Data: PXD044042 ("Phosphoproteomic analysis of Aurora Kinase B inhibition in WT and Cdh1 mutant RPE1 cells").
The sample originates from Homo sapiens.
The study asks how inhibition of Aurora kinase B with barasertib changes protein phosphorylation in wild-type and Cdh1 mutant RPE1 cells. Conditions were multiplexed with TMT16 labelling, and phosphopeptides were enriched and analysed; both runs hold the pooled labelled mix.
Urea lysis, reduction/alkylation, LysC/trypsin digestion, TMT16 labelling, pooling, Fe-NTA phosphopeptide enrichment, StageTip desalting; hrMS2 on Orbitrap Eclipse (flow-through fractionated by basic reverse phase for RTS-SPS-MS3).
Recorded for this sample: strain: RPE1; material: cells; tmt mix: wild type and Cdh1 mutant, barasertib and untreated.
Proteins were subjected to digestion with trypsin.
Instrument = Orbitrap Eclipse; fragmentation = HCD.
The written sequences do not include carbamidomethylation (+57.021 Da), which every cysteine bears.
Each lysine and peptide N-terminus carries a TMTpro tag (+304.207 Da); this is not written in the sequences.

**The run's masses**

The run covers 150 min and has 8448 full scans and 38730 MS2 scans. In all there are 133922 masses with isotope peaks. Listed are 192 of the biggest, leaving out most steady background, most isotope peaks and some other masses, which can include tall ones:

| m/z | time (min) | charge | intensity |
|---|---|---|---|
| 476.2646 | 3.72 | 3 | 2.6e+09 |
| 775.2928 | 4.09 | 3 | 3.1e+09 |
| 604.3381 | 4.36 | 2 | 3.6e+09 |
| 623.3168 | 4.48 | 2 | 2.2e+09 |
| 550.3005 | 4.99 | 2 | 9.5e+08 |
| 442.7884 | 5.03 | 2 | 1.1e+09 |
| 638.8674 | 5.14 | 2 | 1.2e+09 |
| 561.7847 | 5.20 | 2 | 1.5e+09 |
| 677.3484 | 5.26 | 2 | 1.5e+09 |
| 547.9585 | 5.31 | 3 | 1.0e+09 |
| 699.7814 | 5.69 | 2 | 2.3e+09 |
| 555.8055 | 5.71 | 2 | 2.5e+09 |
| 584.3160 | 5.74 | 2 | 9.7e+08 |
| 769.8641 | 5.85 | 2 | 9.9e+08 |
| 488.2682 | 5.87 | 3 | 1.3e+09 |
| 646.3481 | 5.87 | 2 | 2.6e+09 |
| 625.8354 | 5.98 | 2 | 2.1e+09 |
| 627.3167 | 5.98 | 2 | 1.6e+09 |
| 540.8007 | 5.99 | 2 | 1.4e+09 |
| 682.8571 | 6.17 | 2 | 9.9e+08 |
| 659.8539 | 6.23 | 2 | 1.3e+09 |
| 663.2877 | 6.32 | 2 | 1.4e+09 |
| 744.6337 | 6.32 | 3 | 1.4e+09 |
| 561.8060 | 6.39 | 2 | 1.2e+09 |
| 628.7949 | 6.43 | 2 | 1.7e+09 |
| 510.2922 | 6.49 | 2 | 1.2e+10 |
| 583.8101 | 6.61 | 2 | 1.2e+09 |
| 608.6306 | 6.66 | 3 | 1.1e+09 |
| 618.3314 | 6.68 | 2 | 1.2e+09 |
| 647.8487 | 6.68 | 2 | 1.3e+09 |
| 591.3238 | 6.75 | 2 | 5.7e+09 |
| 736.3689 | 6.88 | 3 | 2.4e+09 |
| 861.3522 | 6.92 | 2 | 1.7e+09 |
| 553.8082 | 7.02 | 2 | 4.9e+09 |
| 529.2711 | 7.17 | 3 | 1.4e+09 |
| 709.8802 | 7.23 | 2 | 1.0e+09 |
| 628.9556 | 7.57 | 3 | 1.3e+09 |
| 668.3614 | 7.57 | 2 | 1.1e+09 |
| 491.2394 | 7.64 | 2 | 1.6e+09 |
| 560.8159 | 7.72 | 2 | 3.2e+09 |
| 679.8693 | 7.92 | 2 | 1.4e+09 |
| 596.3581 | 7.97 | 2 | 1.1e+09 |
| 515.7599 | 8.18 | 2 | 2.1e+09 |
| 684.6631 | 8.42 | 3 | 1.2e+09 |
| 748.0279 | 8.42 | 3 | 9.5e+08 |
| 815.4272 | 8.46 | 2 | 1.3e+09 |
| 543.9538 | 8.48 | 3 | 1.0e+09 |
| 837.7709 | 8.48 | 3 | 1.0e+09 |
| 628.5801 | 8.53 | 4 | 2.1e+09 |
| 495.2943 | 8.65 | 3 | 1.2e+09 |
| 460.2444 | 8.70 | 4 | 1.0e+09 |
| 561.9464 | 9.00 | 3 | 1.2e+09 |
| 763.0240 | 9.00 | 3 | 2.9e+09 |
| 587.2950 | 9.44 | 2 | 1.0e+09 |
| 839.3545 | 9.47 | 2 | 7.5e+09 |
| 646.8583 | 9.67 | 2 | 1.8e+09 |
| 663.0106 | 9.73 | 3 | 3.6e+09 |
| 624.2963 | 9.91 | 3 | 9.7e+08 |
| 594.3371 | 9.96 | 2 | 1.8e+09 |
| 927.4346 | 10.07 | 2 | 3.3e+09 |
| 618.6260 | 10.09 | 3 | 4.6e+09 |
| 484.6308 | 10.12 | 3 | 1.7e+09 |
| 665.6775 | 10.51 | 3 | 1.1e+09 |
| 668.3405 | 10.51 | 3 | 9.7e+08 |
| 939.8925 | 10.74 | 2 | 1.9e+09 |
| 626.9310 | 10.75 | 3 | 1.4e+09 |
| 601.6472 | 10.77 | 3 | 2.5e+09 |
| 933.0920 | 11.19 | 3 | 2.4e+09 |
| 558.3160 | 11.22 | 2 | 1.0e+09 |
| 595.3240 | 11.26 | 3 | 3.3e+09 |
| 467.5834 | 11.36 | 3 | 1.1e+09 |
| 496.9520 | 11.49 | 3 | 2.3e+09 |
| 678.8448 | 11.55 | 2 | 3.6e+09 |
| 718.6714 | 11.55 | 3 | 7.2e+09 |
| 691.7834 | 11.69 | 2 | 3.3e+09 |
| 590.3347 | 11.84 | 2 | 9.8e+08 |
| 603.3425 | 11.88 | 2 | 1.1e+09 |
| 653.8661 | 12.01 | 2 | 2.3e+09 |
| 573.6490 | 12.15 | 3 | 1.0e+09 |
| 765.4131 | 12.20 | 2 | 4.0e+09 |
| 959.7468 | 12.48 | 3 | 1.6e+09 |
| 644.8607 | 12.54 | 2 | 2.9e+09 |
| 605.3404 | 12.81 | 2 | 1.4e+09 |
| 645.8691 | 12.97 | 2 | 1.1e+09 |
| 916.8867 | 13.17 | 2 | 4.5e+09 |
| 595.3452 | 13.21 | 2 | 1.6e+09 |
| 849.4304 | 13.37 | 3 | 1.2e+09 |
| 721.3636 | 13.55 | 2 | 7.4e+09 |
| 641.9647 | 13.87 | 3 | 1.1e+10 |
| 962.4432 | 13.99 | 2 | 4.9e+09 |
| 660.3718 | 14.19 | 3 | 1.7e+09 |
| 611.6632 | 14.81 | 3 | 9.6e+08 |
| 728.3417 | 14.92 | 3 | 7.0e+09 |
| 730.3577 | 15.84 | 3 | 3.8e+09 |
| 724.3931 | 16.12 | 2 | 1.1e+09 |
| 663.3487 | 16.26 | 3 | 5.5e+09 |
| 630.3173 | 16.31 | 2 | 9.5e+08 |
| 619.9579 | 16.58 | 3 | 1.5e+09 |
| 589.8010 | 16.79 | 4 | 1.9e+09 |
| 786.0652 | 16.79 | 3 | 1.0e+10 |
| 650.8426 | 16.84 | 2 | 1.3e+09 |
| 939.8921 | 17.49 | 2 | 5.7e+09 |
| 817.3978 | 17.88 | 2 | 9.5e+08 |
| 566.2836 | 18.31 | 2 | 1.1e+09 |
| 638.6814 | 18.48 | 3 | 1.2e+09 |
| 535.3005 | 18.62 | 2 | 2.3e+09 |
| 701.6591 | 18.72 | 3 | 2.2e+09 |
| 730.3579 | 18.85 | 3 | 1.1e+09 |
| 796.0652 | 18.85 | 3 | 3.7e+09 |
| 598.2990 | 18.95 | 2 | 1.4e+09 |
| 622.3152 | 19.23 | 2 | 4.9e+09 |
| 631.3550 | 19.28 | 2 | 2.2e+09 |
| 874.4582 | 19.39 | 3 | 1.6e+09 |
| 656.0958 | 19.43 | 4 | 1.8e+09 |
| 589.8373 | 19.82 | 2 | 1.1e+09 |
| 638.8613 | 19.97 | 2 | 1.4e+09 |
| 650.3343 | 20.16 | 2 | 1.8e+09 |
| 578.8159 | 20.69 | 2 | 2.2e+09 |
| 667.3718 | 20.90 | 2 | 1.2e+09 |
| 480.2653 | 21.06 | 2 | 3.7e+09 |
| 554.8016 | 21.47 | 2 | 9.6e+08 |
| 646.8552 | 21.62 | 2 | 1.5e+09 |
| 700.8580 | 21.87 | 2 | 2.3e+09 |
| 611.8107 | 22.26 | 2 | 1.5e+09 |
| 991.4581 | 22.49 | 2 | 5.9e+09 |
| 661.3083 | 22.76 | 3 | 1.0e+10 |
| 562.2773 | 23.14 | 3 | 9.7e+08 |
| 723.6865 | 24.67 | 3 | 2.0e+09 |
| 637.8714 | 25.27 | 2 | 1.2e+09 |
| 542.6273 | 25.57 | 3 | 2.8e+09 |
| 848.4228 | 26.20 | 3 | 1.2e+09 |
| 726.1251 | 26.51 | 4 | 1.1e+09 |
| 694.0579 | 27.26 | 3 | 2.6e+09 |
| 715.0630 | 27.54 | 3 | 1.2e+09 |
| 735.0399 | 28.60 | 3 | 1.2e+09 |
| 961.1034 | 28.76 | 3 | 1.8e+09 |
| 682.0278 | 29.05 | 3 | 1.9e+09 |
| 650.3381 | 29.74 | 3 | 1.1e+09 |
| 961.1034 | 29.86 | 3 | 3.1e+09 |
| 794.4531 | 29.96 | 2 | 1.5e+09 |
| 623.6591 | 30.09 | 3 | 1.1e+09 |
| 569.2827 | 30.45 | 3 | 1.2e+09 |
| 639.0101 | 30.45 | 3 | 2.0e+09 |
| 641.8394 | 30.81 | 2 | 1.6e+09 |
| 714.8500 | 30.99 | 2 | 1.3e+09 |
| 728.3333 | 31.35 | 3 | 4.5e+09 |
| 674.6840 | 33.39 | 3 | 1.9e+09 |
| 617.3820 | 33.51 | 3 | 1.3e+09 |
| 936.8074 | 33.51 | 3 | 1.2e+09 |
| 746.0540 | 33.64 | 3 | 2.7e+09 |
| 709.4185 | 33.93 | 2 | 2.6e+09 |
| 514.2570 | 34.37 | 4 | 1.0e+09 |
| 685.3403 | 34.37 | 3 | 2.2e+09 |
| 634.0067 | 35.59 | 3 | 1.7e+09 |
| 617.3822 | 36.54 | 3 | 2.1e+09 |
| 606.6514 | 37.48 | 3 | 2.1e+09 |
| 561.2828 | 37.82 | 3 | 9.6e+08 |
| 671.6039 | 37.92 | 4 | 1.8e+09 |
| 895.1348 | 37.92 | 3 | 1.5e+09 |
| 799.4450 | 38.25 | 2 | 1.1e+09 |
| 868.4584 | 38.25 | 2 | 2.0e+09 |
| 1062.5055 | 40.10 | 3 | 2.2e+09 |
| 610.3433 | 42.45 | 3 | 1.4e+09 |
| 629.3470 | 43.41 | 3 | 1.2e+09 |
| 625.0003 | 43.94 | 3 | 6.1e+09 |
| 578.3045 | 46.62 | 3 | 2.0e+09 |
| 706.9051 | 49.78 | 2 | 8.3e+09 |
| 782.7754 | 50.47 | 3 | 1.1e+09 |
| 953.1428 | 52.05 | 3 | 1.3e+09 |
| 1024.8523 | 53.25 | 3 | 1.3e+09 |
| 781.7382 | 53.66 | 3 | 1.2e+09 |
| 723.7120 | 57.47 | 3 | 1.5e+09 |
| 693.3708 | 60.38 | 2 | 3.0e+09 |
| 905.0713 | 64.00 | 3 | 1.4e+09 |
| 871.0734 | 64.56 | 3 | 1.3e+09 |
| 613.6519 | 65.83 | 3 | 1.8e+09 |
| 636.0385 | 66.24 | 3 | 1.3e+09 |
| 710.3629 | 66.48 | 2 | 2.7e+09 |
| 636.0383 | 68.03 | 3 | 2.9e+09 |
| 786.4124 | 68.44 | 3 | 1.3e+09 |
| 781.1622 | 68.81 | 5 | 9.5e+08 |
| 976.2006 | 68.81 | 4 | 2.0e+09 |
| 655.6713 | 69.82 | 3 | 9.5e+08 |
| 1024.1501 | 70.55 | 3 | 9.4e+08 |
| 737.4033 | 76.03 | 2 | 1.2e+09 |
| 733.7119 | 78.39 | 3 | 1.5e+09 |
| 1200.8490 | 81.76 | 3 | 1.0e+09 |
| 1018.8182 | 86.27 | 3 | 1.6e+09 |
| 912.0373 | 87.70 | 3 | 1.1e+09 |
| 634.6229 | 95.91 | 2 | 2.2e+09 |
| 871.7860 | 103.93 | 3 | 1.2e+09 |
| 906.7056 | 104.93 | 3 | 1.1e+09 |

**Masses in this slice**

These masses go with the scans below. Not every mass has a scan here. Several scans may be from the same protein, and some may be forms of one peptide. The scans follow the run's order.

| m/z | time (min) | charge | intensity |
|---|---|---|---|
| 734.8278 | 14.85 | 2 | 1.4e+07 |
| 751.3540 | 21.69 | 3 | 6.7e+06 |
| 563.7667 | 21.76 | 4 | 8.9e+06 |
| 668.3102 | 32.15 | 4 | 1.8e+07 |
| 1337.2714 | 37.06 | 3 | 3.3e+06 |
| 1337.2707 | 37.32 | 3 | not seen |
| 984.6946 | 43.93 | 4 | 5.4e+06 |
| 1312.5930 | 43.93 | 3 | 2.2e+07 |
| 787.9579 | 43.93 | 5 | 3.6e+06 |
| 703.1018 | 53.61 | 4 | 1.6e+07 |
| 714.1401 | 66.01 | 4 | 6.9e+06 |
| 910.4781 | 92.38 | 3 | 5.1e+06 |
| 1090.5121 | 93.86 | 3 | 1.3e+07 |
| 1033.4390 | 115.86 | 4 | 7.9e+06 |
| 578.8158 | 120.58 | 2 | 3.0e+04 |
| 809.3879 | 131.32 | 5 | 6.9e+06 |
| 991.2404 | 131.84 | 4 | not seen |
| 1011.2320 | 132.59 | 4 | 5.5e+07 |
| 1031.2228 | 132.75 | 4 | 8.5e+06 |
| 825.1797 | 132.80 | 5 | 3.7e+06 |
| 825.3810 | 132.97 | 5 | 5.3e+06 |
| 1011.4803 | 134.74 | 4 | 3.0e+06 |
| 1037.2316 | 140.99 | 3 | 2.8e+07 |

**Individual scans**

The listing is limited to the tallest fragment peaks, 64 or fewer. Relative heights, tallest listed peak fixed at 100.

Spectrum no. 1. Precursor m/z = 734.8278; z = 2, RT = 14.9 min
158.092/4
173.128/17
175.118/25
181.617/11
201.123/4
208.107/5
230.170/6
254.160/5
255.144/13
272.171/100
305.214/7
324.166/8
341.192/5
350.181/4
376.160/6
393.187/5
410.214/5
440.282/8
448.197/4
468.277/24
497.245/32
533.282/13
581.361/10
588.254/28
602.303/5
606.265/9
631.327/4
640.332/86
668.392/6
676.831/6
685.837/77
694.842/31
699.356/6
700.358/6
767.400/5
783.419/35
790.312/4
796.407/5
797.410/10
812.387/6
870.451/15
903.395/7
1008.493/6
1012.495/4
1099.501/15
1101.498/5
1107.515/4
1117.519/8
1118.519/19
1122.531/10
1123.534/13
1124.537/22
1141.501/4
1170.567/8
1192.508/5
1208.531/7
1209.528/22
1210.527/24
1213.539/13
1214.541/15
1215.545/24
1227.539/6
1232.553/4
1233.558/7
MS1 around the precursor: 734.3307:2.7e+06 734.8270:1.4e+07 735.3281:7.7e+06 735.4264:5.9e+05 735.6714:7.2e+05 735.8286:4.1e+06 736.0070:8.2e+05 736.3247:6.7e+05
Matched peaks: 158.092 y1-NH3 | 173.128 internal LS-CO | 175.118 y1 | 201.123 internal LS | 254.160 y2-H2O | 255.144 y2-NH3 | 272.171 y2 | 305.214 tag ion | 341.192 y3-H3PO4 | 440.282 a1 | 468.277 b1 | 581.361 b2 | 588.254 y5-H3PO4 | 668.392 b3 | 685.837 parent-H3PO4(2+) | 783.419 b4 | 790.312 y7-H3PO4 | 870.451 b5 | 903.395 y8-H3PO4 | 1099.501 b7-H3PO4
Proposed sequence: YLSDSCS[+79.9663]PR [0.99]
From: Conserved oligomeric Golgi complex subunit 7 (COG7, P83436)

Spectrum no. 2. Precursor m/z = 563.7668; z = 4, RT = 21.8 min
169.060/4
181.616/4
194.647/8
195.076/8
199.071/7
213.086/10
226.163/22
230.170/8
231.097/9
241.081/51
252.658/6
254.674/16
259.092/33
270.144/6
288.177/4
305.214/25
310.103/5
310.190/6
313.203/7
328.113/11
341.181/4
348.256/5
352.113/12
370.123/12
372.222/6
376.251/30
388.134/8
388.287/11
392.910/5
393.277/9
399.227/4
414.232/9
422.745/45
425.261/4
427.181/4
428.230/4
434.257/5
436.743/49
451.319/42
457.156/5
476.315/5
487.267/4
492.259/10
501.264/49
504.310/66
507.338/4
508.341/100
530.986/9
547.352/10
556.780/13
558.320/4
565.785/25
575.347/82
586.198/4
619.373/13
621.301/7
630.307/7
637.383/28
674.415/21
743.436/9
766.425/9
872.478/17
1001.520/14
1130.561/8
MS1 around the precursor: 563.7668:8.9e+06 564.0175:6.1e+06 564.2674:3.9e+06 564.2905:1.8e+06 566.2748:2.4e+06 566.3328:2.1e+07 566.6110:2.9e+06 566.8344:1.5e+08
Matched peaks: 226.163 y1(2+) | 231.097 internal EE-CO | 241.081 internal EE-H2O | 254.674 y2(2+) | 259.092 internal EE | 305.214 tag ion | 310.190 y3-H2O(2+) | 348.256 a1 | 370.123 internal EEE-H2O | 376.251 b1 | 388.134 internal EEE | 451.319 y1 | 476.315 a2 | 504.310 b2 | 508.341 y2 | 547.352 a3 | 558.320 b3-NH3 | 575.347 b3 | 619.373 y3-H2O | 637.383 y3 | 674.415 b4 | 743.436 b5-H3PO4 | 766.425 y4 | 872.478 b6-H3PO4 | 1001.520 b7-H3PO4 | 1130.561 b8-H3PO4
Proposed sequence: AQAVS[+79.9663]EEEEEEEGK [0.99]
From: ATP-dependent RNA helicase DDX24 (DDX24, Q9GZR7)

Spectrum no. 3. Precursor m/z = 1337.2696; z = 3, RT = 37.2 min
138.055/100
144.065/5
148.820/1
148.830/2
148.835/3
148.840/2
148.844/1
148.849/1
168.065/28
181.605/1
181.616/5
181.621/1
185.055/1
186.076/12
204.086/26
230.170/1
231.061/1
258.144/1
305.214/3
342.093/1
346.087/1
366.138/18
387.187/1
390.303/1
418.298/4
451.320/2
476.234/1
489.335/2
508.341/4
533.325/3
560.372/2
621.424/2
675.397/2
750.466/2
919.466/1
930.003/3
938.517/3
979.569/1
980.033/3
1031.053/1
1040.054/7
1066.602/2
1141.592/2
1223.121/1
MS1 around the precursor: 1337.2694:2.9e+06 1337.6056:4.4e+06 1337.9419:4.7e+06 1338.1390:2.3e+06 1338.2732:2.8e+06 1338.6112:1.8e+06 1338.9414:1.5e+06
Matched peaks: 138.055 HexNAc fragment | 144.065 HexNAc fragment | 168.065 HexNAc-2H2O | 186.076 HexNAc-H2O | 204.086 HexNAc | 305.214 tag ion | 366.138 HexHexNAc | 390.303 a1 | 418.298 b1 | 451.320 y1 | 508.341 y2 | 533.325 b2 | 621.424 y3 | 750.466 y4 | 938.517 Y0(2+) | 979.569 y6 | 1040.054 Y1(2+) | 1066.602 y7 | 1141.592 Y2(2+)
Proposed sequence: LDNYSTQELGK plus an N-glycan near 2134 Da; its composition is open [0.90]
From: 5'-nucleotidase (NT5E, P21589)

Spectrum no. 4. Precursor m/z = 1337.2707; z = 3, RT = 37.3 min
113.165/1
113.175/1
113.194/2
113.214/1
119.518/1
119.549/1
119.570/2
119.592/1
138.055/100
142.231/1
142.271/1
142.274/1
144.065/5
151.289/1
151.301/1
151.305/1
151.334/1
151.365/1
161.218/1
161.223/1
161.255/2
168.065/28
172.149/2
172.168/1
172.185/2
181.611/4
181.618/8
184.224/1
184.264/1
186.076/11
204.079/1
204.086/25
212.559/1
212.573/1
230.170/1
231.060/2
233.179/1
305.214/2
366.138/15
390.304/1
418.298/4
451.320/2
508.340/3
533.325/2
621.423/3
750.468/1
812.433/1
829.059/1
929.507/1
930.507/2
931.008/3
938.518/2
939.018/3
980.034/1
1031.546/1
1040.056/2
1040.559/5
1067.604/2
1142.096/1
Matched peaks: 138.055 HexNAc fragment | 144.065 HexNAc fragment | 168.065 HexNAc-2H2O | 186.076 HexNAc-H2O | 204.086 HexNAc | 305.214 tag ion | 366.138 HexHexNAc | 390.304 a1 | 418.298 b1 | 451.320 y1 | 508.340 y2 | 533.325 b2 | 621.423 y3 | 750.468 y4 | 938.518 Y0(2+) | 939.018 Y0(2+)+i | 1040.056 Y1(2+)
Proposed sequence: LDNYSTQELGK, glycosylated (about 2134 Da of glycan, composition uncertain) [0.90]
From: 5'-nucleotidase (NT5E, P21589)

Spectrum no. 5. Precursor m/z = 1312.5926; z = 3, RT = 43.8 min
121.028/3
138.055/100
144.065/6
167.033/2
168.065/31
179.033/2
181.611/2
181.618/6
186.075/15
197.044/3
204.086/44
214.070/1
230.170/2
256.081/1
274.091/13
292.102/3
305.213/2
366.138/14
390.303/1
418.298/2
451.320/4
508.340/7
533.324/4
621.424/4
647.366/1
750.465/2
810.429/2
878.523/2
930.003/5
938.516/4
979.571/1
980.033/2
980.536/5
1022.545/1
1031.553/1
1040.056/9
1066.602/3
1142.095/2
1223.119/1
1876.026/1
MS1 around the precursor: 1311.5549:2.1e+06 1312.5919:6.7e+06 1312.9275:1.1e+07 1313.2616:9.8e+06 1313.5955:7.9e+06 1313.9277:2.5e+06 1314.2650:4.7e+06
Matched peaks: 138.055 HexNAc fragment | 144.065 HexNAc fragment | 168.065 HexNAc-2H2O | 186.075 HexNAc-H2O | 204.086 HexNAc | 274.091 NeuAc-H2O | 292.102 NeuAc | 305.213 tag ion | 366.138 HexHexNAc | 390.303 a1 | 418.298 b1 | 451.320 y1 | 508.340 y2 | 533.324 b2 | 621.424 y3 | 647.366 b3 | 750.465 y4 | 810.429 b4 | 878.523 y5 | 938.516 Y0(2+) | 979.571 y6 | 1040.056 Y1(2+) | 1066.602 y7 | 1876.026 Y0
Proposed sequence: LDNYSTQELGK plus an N-glycan near 2060 Da; its composition is open [0.90]
From: 5'-nucleotidase (NT5E, P21589)

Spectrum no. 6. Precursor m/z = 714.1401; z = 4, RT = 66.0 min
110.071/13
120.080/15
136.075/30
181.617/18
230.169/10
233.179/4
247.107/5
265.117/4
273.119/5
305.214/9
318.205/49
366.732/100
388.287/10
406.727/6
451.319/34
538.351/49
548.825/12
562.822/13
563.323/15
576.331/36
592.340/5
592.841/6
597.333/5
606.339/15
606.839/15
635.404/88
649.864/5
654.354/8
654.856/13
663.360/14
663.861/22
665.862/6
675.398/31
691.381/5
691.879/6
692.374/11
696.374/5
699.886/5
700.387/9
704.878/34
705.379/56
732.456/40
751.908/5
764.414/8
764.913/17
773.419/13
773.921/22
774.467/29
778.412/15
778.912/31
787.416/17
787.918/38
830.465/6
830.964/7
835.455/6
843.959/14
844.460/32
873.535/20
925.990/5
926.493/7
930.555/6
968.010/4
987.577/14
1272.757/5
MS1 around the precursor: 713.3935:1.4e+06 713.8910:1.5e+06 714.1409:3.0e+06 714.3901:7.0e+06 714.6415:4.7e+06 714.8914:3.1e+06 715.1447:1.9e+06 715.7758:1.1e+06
Matched peaks: 110.071 imm H | 120.080 imm F | 136.075 imm Y | 247.107 internal YT-H2O | 265.117 internal YT | 273.119 internal TGN | 305.214 tag ion | 318.205 y3(2+) | 366.732 y4(2+) | 451.319 y1 | 538.351 y2 | 562.822 b9(2+) | 563.323 b9(2+)+i | 576.331 b3 | 597.333 b10-H2O(2+) | 606.339 b10(2+) | 606.839 b10(2+)+i | 635.404 y3 | 654.354 b11-H2O(2+) | 654.856 b11-H2O(2+)+i | 663.360 b11(2+) | 663.861 b11(2+)+i | 675.398 b4 | 704.878 b12-H2O(2+) | 705.379 b12-H2O(2+)+i | 732.456 y4 | 764.913 y11(2+) | 774.467 b5 | 778.412 b13-H2O(2+) | 787.416 b13(2+) | 843.959 b14(2+) | 873.535 b6 | 930.555 b7 | 987.577 b8
Proposed sequence: GVDVVVGGHSNTFLYTGNPPSK [0.99]
From: 5'-nucleotidase (NT5E, P21589)

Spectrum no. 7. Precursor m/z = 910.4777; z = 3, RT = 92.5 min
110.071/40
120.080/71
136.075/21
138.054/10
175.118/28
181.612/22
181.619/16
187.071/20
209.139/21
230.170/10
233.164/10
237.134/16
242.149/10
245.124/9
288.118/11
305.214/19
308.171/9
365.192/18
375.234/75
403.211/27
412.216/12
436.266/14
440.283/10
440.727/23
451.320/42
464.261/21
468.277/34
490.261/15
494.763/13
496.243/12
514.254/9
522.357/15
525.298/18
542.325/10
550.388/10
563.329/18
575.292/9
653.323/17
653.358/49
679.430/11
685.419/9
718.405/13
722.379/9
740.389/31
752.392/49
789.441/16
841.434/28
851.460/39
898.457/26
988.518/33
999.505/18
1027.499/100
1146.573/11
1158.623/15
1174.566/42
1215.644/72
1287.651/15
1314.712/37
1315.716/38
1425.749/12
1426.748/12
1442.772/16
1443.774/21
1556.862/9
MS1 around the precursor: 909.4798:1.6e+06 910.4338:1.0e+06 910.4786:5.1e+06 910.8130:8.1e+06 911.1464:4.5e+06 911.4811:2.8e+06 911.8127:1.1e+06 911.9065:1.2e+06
Matched peaks: 110.071 imm H | 120.080 imm F | 136.075 imm Y | 175.118 y1 | 187.071 internal GE | 209.139 internal HV-CO | 237.134 internal HV | 242.149 internal LQ | 245.124 y2-NH3 | 288.118 internal TGE | 305.214 tag ion | 308.171 internal GIH | 365.192 internal GGIH | 375.234 y3 | 440.283 a1 | 468.277 b1 | 490.261 y4 | 494.763 y8(2+) | 525.298 b2 | 653.323 y5 | 653.358 b3 | 722.379 b4-H2O | 740.389 b4 | 752.392 y6 | 841.434 b5 | 851.460 y7 | 898.457 b6 | 988.518 y8 | 999.505 a7 | 1027.499 b7 | 1146.573 a8 | 1158.623 y10 | 1174.566 b8 | 1215.644 y11 | 1287.651 b9 | 1314.712 y12 | 1315.716 y12+i | 1425.749 y13-NH3 | 1426.748 y13-NH3+i | 1442.772 y13 | 1443.774 y13+i
Proposed sequence: YGQSTGEFLQVGGIHVVYDLSR [0.99]
From: 5'-nucleotidase (NT5E, P21589)

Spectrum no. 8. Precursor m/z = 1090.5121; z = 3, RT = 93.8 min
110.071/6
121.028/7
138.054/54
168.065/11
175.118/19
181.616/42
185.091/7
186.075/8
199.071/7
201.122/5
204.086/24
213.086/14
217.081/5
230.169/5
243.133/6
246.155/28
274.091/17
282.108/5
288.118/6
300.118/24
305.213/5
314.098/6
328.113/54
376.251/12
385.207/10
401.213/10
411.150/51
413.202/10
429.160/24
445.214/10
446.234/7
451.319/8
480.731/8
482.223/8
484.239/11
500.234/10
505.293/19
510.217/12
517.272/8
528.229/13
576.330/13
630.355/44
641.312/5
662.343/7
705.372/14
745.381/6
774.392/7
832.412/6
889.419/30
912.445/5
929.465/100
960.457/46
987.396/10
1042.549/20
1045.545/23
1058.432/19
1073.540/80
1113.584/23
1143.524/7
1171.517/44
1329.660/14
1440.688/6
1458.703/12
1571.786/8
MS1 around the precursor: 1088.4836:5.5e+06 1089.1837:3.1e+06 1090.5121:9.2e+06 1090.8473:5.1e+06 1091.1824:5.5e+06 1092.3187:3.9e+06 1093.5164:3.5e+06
Matched peaks: 175.118 y1 | 185.091 internal PS | 199.071 internal DT-H2O | 201.122 internal TV | 213.086 internal PD | 217.081 internal DT | 243.133 internal IE | 246.155 y2 | 282.108 internal PSD-H2O | 288.118 internal SEA | 300.118 internal PSD | 305.213 tag ion | 328.113 internal PDD | 376.251 b1 | 385.207 internal IAAE | 413.202 internal LPSD | 429.160 internal PDDT | 446.234 y4 | 484.239 internal PSDIA | 505.293 b2 | 517.272 y5 | 528.229 internal PDDTV | 576.330 b3 | 630.355 y6 | 641.312 internal PDDTVI | 705.372 b4 | 745.381 y7 | 774.392 b5-H3PO4 | 832.412 y8 | 889.419 b6-H3PO4 | 912.445 y9-NH3 | 929.465 y9 | 960.457 b7-H3PO4 | 987.396 b6 | 1042.549 y10 | 1058.432 b7 | 1073.540 b8-H3PO4 | 1113.584 y11 | 1143.524 a8 | 1171.517 b8 | 1329.660 y13 | 1440.688 y14-H2O | 1458.703 y14 | 1571.786 y15
Proposed sequence: AEAES[+79.9663]DALPDDTVIESEALPSDIAAEAR [0.99]
From: ATP-dependent RNA helicase DDX24 (DDX24, Q9GZR7)

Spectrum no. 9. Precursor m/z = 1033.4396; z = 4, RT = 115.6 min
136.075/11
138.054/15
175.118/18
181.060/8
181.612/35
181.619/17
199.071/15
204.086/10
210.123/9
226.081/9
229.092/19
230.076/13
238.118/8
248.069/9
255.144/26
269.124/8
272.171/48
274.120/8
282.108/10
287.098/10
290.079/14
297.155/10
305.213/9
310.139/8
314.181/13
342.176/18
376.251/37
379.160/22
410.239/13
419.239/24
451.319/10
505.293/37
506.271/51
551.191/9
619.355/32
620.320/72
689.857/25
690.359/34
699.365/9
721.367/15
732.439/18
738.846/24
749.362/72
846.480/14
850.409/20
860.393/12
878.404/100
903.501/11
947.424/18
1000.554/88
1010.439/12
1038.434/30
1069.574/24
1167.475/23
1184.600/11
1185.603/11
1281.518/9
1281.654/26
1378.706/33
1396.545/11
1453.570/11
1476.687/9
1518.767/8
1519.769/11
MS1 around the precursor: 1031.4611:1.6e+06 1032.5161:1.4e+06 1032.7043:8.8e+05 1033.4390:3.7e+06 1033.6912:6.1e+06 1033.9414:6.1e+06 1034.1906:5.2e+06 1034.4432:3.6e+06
Matched peaks: 136.075 imm Y | 175.118 y1 | 210.123 y3(2+) | 229.092 internal GGN | 230.076 internal ND | 255.144 y2-NH3 | 269.124 internal PGN | 272.171 y2 | 274.120 internal LC | 287.098 internal NDG | 290.079 internal EC | 305.213 tag ion | 310.139 internal PPD | 342.176 internal GGNL | 376.251 b1 | 419.239 y3 | 505.293 b2 | 506.271 y4 | 619.355 y5 | 620.320 b3 | 689.857 y13-H3PO4(2+) | 690.359 y13-H3PO4(2+)+i | 721.367 a4 | 732.439 y6 | 738.846 y13(2+) | 749.362 b4 | 846.480 y7 | 850.409 a5 | 860.393 b5-H2O | 878.404 b5 | 903.501 y8 | 1000.554 y9 | 1010.439 a6 | 1038.434 b6 | 1069.574 y10-H3PO4 | 1167.475 b7 | 1184.600 y11-H3PO4 | 1185.603 y11-H3PO4+i | 1281.518 b8 | 1281.654 y12-H3PO4 | 1378.706 y13-H3PO4 | 1396.545 b9 | 1453.570 b10 | 1476.687 y13
Proposed sequence: AEDEECENDGVGGNLLCS[+79.9663]YGTPPDS[+79.9663]PGNLLSFPR [0.55] or AEDEECENDGVGGNLLCSYGT[+79.9663]PPDS[+79.9663]PGNLLSFPR [0.30] or AEDEECENDGVGGNLLCSY[+79.9663]GTPPDS[+79.9663]PGNLLSFPR [0.15]
The peaks do not settle the modification site.
From: Phosphatidylinositol 5-phosphate 4-kinase type-2 beta (PIP4K2B, P78356)

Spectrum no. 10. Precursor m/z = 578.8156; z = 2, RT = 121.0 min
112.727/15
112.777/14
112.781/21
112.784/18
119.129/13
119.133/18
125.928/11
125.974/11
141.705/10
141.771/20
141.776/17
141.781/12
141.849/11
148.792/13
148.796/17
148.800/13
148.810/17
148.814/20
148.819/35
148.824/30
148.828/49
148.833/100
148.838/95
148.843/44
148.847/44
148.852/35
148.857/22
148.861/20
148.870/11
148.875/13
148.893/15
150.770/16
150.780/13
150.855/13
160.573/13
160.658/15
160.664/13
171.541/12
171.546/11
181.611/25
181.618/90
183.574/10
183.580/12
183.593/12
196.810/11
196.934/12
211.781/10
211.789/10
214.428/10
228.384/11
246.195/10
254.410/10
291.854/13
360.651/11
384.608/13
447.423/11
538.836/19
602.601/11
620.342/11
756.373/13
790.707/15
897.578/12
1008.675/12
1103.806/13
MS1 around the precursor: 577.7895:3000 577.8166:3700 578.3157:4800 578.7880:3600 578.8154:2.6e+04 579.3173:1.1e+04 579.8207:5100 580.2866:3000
Matched peaks: no ion series assigned
Proposed sequence: none found

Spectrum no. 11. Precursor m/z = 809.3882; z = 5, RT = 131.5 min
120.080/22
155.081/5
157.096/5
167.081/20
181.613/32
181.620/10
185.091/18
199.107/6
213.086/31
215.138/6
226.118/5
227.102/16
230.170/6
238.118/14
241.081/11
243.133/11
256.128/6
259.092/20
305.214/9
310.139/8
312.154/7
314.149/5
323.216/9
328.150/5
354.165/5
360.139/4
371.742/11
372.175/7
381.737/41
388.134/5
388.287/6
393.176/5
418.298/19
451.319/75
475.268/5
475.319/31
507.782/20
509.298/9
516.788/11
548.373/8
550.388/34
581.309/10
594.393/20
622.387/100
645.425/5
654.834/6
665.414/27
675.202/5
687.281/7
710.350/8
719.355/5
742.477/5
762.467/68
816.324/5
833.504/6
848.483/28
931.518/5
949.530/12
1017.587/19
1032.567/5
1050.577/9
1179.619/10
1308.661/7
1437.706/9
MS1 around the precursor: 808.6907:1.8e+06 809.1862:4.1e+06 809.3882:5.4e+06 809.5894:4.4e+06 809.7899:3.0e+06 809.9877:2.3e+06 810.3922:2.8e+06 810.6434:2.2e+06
Matched peaks: 120.080 imm F | 157.096 internal PS-CO | 167.081 internal PS-H2O | 185.091 internal PS | 199.107 internal PE-CO | 213.086 internal PD | 215.138 internal EL-CO | 227.102 internal PE | 238.118 internal PSA-H2O | 241.081 internal EE-H2O | 243.133 internal EL | 256.128 internal PSA | 259.092 internal EE | 305.214 tag ion | 310.139 internal PET-H2O | 312.154 internal PDV | 328.150 internal PET | 354.165 internal EEL-H2O | 360.139 internal TEE | 372.175 internal EEL | 381.737 y4(2+) | 388.134 internal EEE | 418.298 b1 | 451.319 y1 | 475.319 b2 | 509.298 y7(2+) | 550.388 y2 | 594.393 a3 | 622.387 b3 | 665.414 y3 | 687.281 internal PETTEE | 762.467 y4 | 833.504 y5 | 848.483 b5 | 931.518 b6-H2O | 949.530 b6 | 1017.587 y7 | 1032.567 b7-H2O | 1050.577 b7 | 1179.619 b8 | 1308.661 b9 | 1437.706 b10
Proposed sequence: IGFPETTEEELEEIAS[+79.9663]ENSDCIFPSAPDVK picked at isotope +1 [0.50] or IGFPETTEEELEEIASENS[+79.9663]DCIFPSAPDVK picked at isotope +1 [0.45]
The peaks do not settle the modification site.
From: Serine-threonine kinase receptor-associated protein (STRAP, Q9Y3F4)

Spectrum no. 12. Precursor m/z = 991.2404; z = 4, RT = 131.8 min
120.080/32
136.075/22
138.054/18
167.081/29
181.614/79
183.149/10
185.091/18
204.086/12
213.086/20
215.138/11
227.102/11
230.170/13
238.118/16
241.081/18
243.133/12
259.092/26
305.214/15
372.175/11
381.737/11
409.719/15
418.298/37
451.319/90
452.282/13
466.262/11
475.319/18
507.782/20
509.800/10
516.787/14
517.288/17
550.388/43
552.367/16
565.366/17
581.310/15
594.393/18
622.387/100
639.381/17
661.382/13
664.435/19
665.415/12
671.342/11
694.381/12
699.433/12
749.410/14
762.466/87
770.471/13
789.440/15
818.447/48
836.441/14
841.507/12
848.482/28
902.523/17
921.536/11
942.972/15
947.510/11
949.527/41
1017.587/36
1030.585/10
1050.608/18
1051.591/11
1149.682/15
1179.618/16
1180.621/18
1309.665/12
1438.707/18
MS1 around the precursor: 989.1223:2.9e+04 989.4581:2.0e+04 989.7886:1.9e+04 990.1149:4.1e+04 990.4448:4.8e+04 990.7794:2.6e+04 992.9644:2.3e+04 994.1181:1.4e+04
Matched peaks: 120.080 imm F | 167.081 internal PS-H2O | 185.091 internal PS | 213.086 internal PD | 215.138 internal EL-CO | 227.102 internal PE | 241.081 internal EE-H2O | 243.133 internal EL | 259.092 internal EE | 305.214 tag ion | 372.175 internal EEL | 381.737 y4(2+) | 418.298 b1 | 451.319 y1 | 475.319 b2 | 550.388 y2 | 594.393 a3 | 622.387 b3 | 665.415 y3 | 762.466 y4 | 848.482 b5 | 902.523 y6-H2O | 921.536 a6 | 949.527 b6 | 1017.587 y7 | 1179.618 b8 | 1180.621 b8+i
Proposed sequence: IGFPETTEEELEEIASENSDCIFPSAPDVK [0.90]
From: Serine-threonine kinase receptor-associated protein (STRAP, Q9Y3F4)

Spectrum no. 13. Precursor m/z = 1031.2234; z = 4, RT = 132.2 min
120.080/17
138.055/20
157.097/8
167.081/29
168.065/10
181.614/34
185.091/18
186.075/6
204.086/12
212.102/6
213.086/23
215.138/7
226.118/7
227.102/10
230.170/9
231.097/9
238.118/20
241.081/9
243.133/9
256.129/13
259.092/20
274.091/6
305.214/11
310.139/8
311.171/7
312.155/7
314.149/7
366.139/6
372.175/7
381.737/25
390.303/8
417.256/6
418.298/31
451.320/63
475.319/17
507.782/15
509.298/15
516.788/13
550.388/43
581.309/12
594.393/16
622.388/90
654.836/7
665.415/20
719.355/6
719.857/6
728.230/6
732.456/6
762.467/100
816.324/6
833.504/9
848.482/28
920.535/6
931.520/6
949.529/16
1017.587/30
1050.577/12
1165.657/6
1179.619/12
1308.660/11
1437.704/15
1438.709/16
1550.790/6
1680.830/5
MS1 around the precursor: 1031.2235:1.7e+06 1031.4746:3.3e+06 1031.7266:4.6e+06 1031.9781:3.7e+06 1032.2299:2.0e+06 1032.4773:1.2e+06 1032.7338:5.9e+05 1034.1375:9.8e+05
Relative to scan 12, the neutral mass is about 159.93 Da heavier. Shared peaks include scan 12's b6, b8, y1, y2, y3, y4, y4(2+) and y7.
Matched peaks: 120.080 imm F | 157.097 internal PS-CO | 167.081 internal PS-H2O | 185.091 internal PS | 213.086 internal PD | 215.138 internal EL-CO | 227.102 internal PE | 231.097 internal ET | 238.118 internal PSA-H2O | 241.081 internal EE-H2O | 243.133 internal EL | 256.129 internal PSA | 259.092 internal EE | 305.214 tag ion | 312.155 internal PDV | 372.175 internal EEL | 381.737 y4(2+) | 390.303 a1 | 417.256 y5(2+) | 418.298 b1 | 451.320 y1 | 475.319 b2 | 509.298 y7(2+) | 550.388 y2 | 594.393 a3 | 622.388 b3 | 665.415 y3 | 762.467 y4 | 833.504 y5 | 848.482 b5 | 920.535 y6 | 931.520 b6-H2O | 949.529 b6 | 1017.587 y7 | 1050.577 b7 | 1179.619 b8 | 1308.660 b9 | 1437.704 b10 | 1438.709 b10+i | 1550.790 b11
Proposed sequence: IGFPETTEEELEEIAS[+79.9663]ENS[+79.9663]DCIFPSAPDVK [0.99]
From: Serine-threonine kinase receptor-associated protein (STRAP, Q9Y3F4)

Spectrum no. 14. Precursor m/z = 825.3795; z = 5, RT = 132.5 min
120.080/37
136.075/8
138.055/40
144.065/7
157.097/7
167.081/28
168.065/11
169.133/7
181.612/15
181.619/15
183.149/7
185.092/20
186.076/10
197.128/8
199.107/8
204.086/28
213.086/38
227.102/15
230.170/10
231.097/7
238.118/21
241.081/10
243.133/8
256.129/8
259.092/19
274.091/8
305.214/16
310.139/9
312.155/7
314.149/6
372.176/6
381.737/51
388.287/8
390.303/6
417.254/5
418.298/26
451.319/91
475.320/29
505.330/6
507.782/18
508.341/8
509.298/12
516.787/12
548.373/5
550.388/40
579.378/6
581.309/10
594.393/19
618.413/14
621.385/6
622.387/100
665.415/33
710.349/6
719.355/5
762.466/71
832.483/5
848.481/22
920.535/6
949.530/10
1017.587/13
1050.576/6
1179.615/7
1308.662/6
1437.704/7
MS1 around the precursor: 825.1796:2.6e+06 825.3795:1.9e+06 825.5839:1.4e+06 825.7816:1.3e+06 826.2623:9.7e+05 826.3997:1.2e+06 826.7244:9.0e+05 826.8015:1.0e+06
Matched peaks: 120.080 imm F | 157.097 internal PS-CO | 167.081 internal PS-H2O | 185.092 internal PS | 199.107 internal PE-CO | 213.086 internal PD | 227.102 internal PE | 231.097 internal ET | 238.118 internal PSA-H2O | 241.081 internal EE-H2O | 243.133 internal EL | 256.129 internal PSA | 259.092 internal EE | 305.214 tag ion | 312.155 internal PDV | 372.176 internal EEL | 381.737 y4(2+) | 390.303 a1 | 417.254 y5(2+) | 418.298 b1 | 451.319 y1 | 475.320 b2 | 509.298 y7(2+) | 550.388 y2 | 594.393 a3 | 622.387 b3 | 665.415 y3 | 762.466 y4 | 848.481 b5 | 920.535 y6 | 949.530 b6 | 1017.587 y7 | 1050.576 b7 | 1179.615 b8 | 1308.662 b9 | 1437.704 b10
Proposed sequence: IGFPETTEEELEEIAS[+79.9663]ENS[+79.9663]DCIFPSAPDVK picked at isotope +1 [0.95]
From: Serine-threonine kinase receptor-associated protein (STRAP, Q9Y3F4)

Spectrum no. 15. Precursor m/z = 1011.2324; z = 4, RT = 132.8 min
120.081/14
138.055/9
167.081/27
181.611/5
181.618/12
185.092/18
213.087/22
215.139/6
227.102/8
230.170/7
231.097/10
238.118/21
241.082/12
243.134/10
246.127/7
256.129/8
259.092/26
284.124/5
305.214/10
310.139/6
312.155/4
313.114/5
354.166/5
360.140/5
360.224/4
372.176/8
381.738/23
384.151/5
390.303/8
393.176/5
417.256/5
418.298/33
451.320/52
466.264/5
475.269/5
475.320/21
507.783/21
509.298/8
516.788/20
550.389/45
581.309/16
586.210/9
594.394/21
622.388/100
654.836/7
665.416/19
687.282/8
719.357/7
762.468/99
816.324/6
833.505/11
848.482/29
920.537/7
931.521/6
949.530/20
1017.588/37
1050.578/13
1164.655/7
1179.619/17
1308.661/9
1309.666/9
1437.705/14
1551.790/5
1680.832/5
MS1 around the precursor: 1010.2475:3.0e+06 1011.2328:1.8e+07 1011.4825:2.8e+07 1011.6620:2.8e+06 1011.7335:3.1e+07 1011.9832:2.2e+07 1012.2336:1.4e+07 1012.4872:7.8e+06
Compared with scan 13, the neutral mass is about 79.96 Da lighter. The peaks in common include that scan's y3, y4, y4(2+), y5, y5(2+), y6, y7 and y7(2+).
Matched peaks: 120.081 imm F | 167.081 internal PS-H2O | 185.092 internal PS | 213.087 internal PD | 215.139 internal EL-CO | 227.102 internal PE | 231.097 internal ET | 238.118 internal PSA-H2O | 241.082 internal EE-H2O | 243.134 internal EL | 256.129 internal PSA | 259.092 internal EE | 284.124 internal APD | 305.214 tag ion | 312.155 internal PDV | 354.166 internal EEL-H2O | 360.140 internal TEE | 372.176 internal EEL | 381.738 y4(2+) | 390.303 a1 | 417.256 y5(2+) | 418.298 b1 | 451.320 y1 | 475.320 b2 | 509.298 y7(2+) | 550.389 y2 | 594.394 a3 | 622.388 b3 | 665.416 y3 | 687.282 internal PETTEE | 762.468 y4 | 833.505 y5 | 848.482 b5 | 920.537 y6 | 931.521 b6-H2O | 949.530 b6 | 1017.588 y7 | 1050.578 b7 | 1164.655 y8 | 1179.619 b8 | 1308.661 b9 | 1309.666 b9+i | 1437.705 b10
Proposed sequence: IGFPETTEEELEEIAS[+79.9663]ENSDCIFPSAPDVK [0.50] or IGFPETTEEELEEIASENS[+79.9663]DCIFPSAPDVK [0.50]
The peaks do not settle the modification site.
From: Serine-threonine kinase receptor-associated protein (STRAP, Q9Y3F4)

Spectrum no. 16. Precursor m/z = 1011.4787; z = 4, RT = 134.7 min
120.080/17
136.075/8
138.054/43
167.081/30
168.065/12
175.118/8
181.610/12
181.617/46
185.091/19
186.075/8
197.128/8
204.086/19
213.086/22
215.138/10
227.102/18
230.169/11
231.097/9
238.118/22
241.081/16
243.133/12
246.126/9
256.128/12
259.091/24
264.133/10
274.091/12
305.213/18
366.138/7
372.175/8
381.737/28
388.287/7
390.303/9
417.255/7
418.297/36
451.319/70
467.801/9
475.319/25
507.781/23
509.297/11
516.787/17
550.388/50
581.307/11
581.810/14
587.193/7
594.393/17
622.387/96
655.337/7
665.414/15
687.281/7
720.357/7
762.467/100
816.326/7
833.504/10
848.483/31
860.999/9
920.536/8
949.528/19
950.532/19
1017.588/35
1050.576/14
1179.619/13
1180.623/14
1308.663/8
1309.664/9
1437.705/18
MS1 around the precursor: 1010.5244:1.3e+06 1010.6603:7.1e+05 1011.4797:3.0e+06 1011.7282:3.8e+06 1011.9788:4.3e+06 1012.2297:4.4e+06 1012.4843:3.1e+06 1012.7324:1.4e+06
Relative to scan 13, this peptide measures about 78.98 Da lighter. Shared peaks include that scan's y3, y4, y4(2+), y5, y5(2+), y6, y7 and y7(2+).
Matched peaks: 120.080 imm F | 167.081 internal PS-H2O | 185.091 internal PS | 213.086 internal PD | 215.138 internal EL-CO | 227.102 internal PE | 231.097 internal ET | 238.118 internal PSA-H2O | 241.081 internal EE-H2O | 243.133 internal EL | 256.128 internal PSA | 259.091 internal EE | 305.213 tag ion | 372.175 internal EEL | 381.737 y4(2+) | 390.303 a1 | 417.255 y5(2+) | 418.297 b1 | 451.319 y1 | 475.319 b2 | 509.297 y7(2+) | 550.388 y2 | 594.393 a3 | 622.387 b3 | 665.414 y3 | 687.281 internal PETTEE | 762.467 y4 | 833.504 y5 | 848.483 b5 | 920.536 y6 | 949.528 b6 | 950.532 b6+i | 1017.588 y7 | 1050.576 b7 | 1179.619 b8 | 1180.623 b8+i | 1308.663 b9 | 1309.664 b9+i | 1437.705 b10
Proposed sequence: IGFPETTEEELEEIAS[+79.9663]EN[+0.9840]SDCIFPSAPDVK [0.50] or IGFPETTEEELEEIAS[+79.9663]ENSDCIFPSAPDVK picked at isotope +1 [0.20] or IGFPETTEEELEEIASENS[+79.9663]DCIFPSAPDVK picked at isotope +1 [0.20]
From: Serine-threonine kinase receptor-associated protein (STRAP, Q9Y3F4)

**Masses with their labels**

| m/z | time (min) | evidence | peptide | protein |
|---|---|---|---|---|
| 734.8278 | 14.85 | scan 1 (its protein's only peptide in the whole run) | YLSDSCS[+79.9663]PR | COG7 (rests on one peptide) |
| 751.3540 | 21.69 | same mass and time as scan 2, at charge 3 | AQAVS[+79.9663]EEEEEEEGK | DDX24 |
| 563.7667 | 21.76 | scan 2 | AQAVS[+79.9663]EEEEEEEGK | DDX24 |
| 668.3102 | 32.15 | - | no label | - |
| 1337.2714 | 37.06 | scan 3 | LDNYSTQELGK plus an N-glycan near 2134 Da; its composition is open | NT5E |
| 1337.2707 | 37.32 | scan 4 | LDNYSTQELGK plus an N-glycan near 2134 Da; its composition is open | NT5E |
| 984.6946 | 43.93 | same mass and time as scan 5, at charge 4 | LDNYSTQELGK, glycosylated (about 2060 Da of glycan, composition uncertain) | NT5E |
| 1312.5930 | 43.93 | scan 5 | LDNYSTQELGK, glycosylated (about 2060 Da of glycan, composition uncertain) | NT5E |
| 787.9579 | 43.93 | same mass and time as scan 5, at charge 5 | LDNYSTQELGK with an N-glycan of about 2060 Da, composition not settled | NT5E |
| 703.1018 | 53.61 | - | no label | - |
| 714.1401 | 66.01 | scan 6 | GVDVVVGGHSNTFLYTGNPPSK | NT5E |
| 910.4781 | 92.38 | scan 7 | YGQSTGEFLQVGGIHVVYDLSR | NT5E |
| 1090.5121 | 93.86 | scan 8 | AEAES[+79.9663]DALPDDTVIESEALPSDIAAEAR | DDX24 |
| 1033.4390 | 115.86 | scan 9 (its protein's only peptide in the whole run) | AEDEECENDGVGGNLLCS[+79.9663]YGTPPDS[+79.9663]PGNLLSFPR (site uncertain) | PIP4K2B (rests on one peptide) |
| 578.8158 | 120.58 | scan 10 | no label | - |
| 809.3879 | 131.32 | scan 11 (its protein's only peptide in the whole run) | IGFPETTEEELEEIAS[+79.9663]ENSDCIFPSAPDVK picked at isotope +1 (site uncertain) | STRAP (rests on one peptide) |
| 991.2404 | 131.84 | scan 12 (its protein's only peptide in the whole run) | IGFPETTEEELEEIASENSDCIFPSAPDVK | STRAP (rests on one peptide) |
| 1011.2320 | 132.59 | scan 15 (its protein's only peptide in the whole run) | IGFPETTEEELEEIAS[+79.9663]ENSDCIFPSAPDVK (site uncertain) | STRAP (rests on one peptide) |
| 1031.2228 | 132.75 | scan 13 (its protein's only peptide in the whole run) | IGFPETTEEELEEIAS[+79.9663]ENS[+79.9663]DCIFPSAPDVK | STRAP (rests on one peptide) |
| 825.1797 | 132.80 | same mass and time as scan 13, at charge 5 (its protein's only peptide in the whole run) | IGFPETTEEELEEIAS[+79.9663]ENS[+79.9663]DCIFPSAPDVK | STRAP (rests on one peptide) |
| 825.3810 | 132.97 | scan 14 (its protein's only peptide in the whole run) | IGFPETTEEELEEIAS[+79.9663]ENS[+79.9663]DCIFPSAPDVK picked at isotope +1 | STRAP (rests on one peptide) |
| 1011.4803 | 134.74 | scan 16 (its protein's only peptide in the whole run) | IGFPETTEEELEEIAS[+79.9663]EN[+0.9840]SDCIFPSAPDVK (modification uncertain) | STRAP (rests on one peptide) |
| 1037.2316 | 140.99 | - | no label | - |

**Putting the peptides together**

- Scans 2 and 8: 2 peptides of ATP-dependent RNA helicase DDX24 (DDX24, Q9GZR7). These scans cover residues 78-91 and 291-318 of its 859 residues.
- Scans 3, 4, 5, 6 and 7: 3 peptides of 5'-nucleotidase (NT5E, P21589). These scans cover residues 235-256, 331-341 and 442-463 of its 574 residues.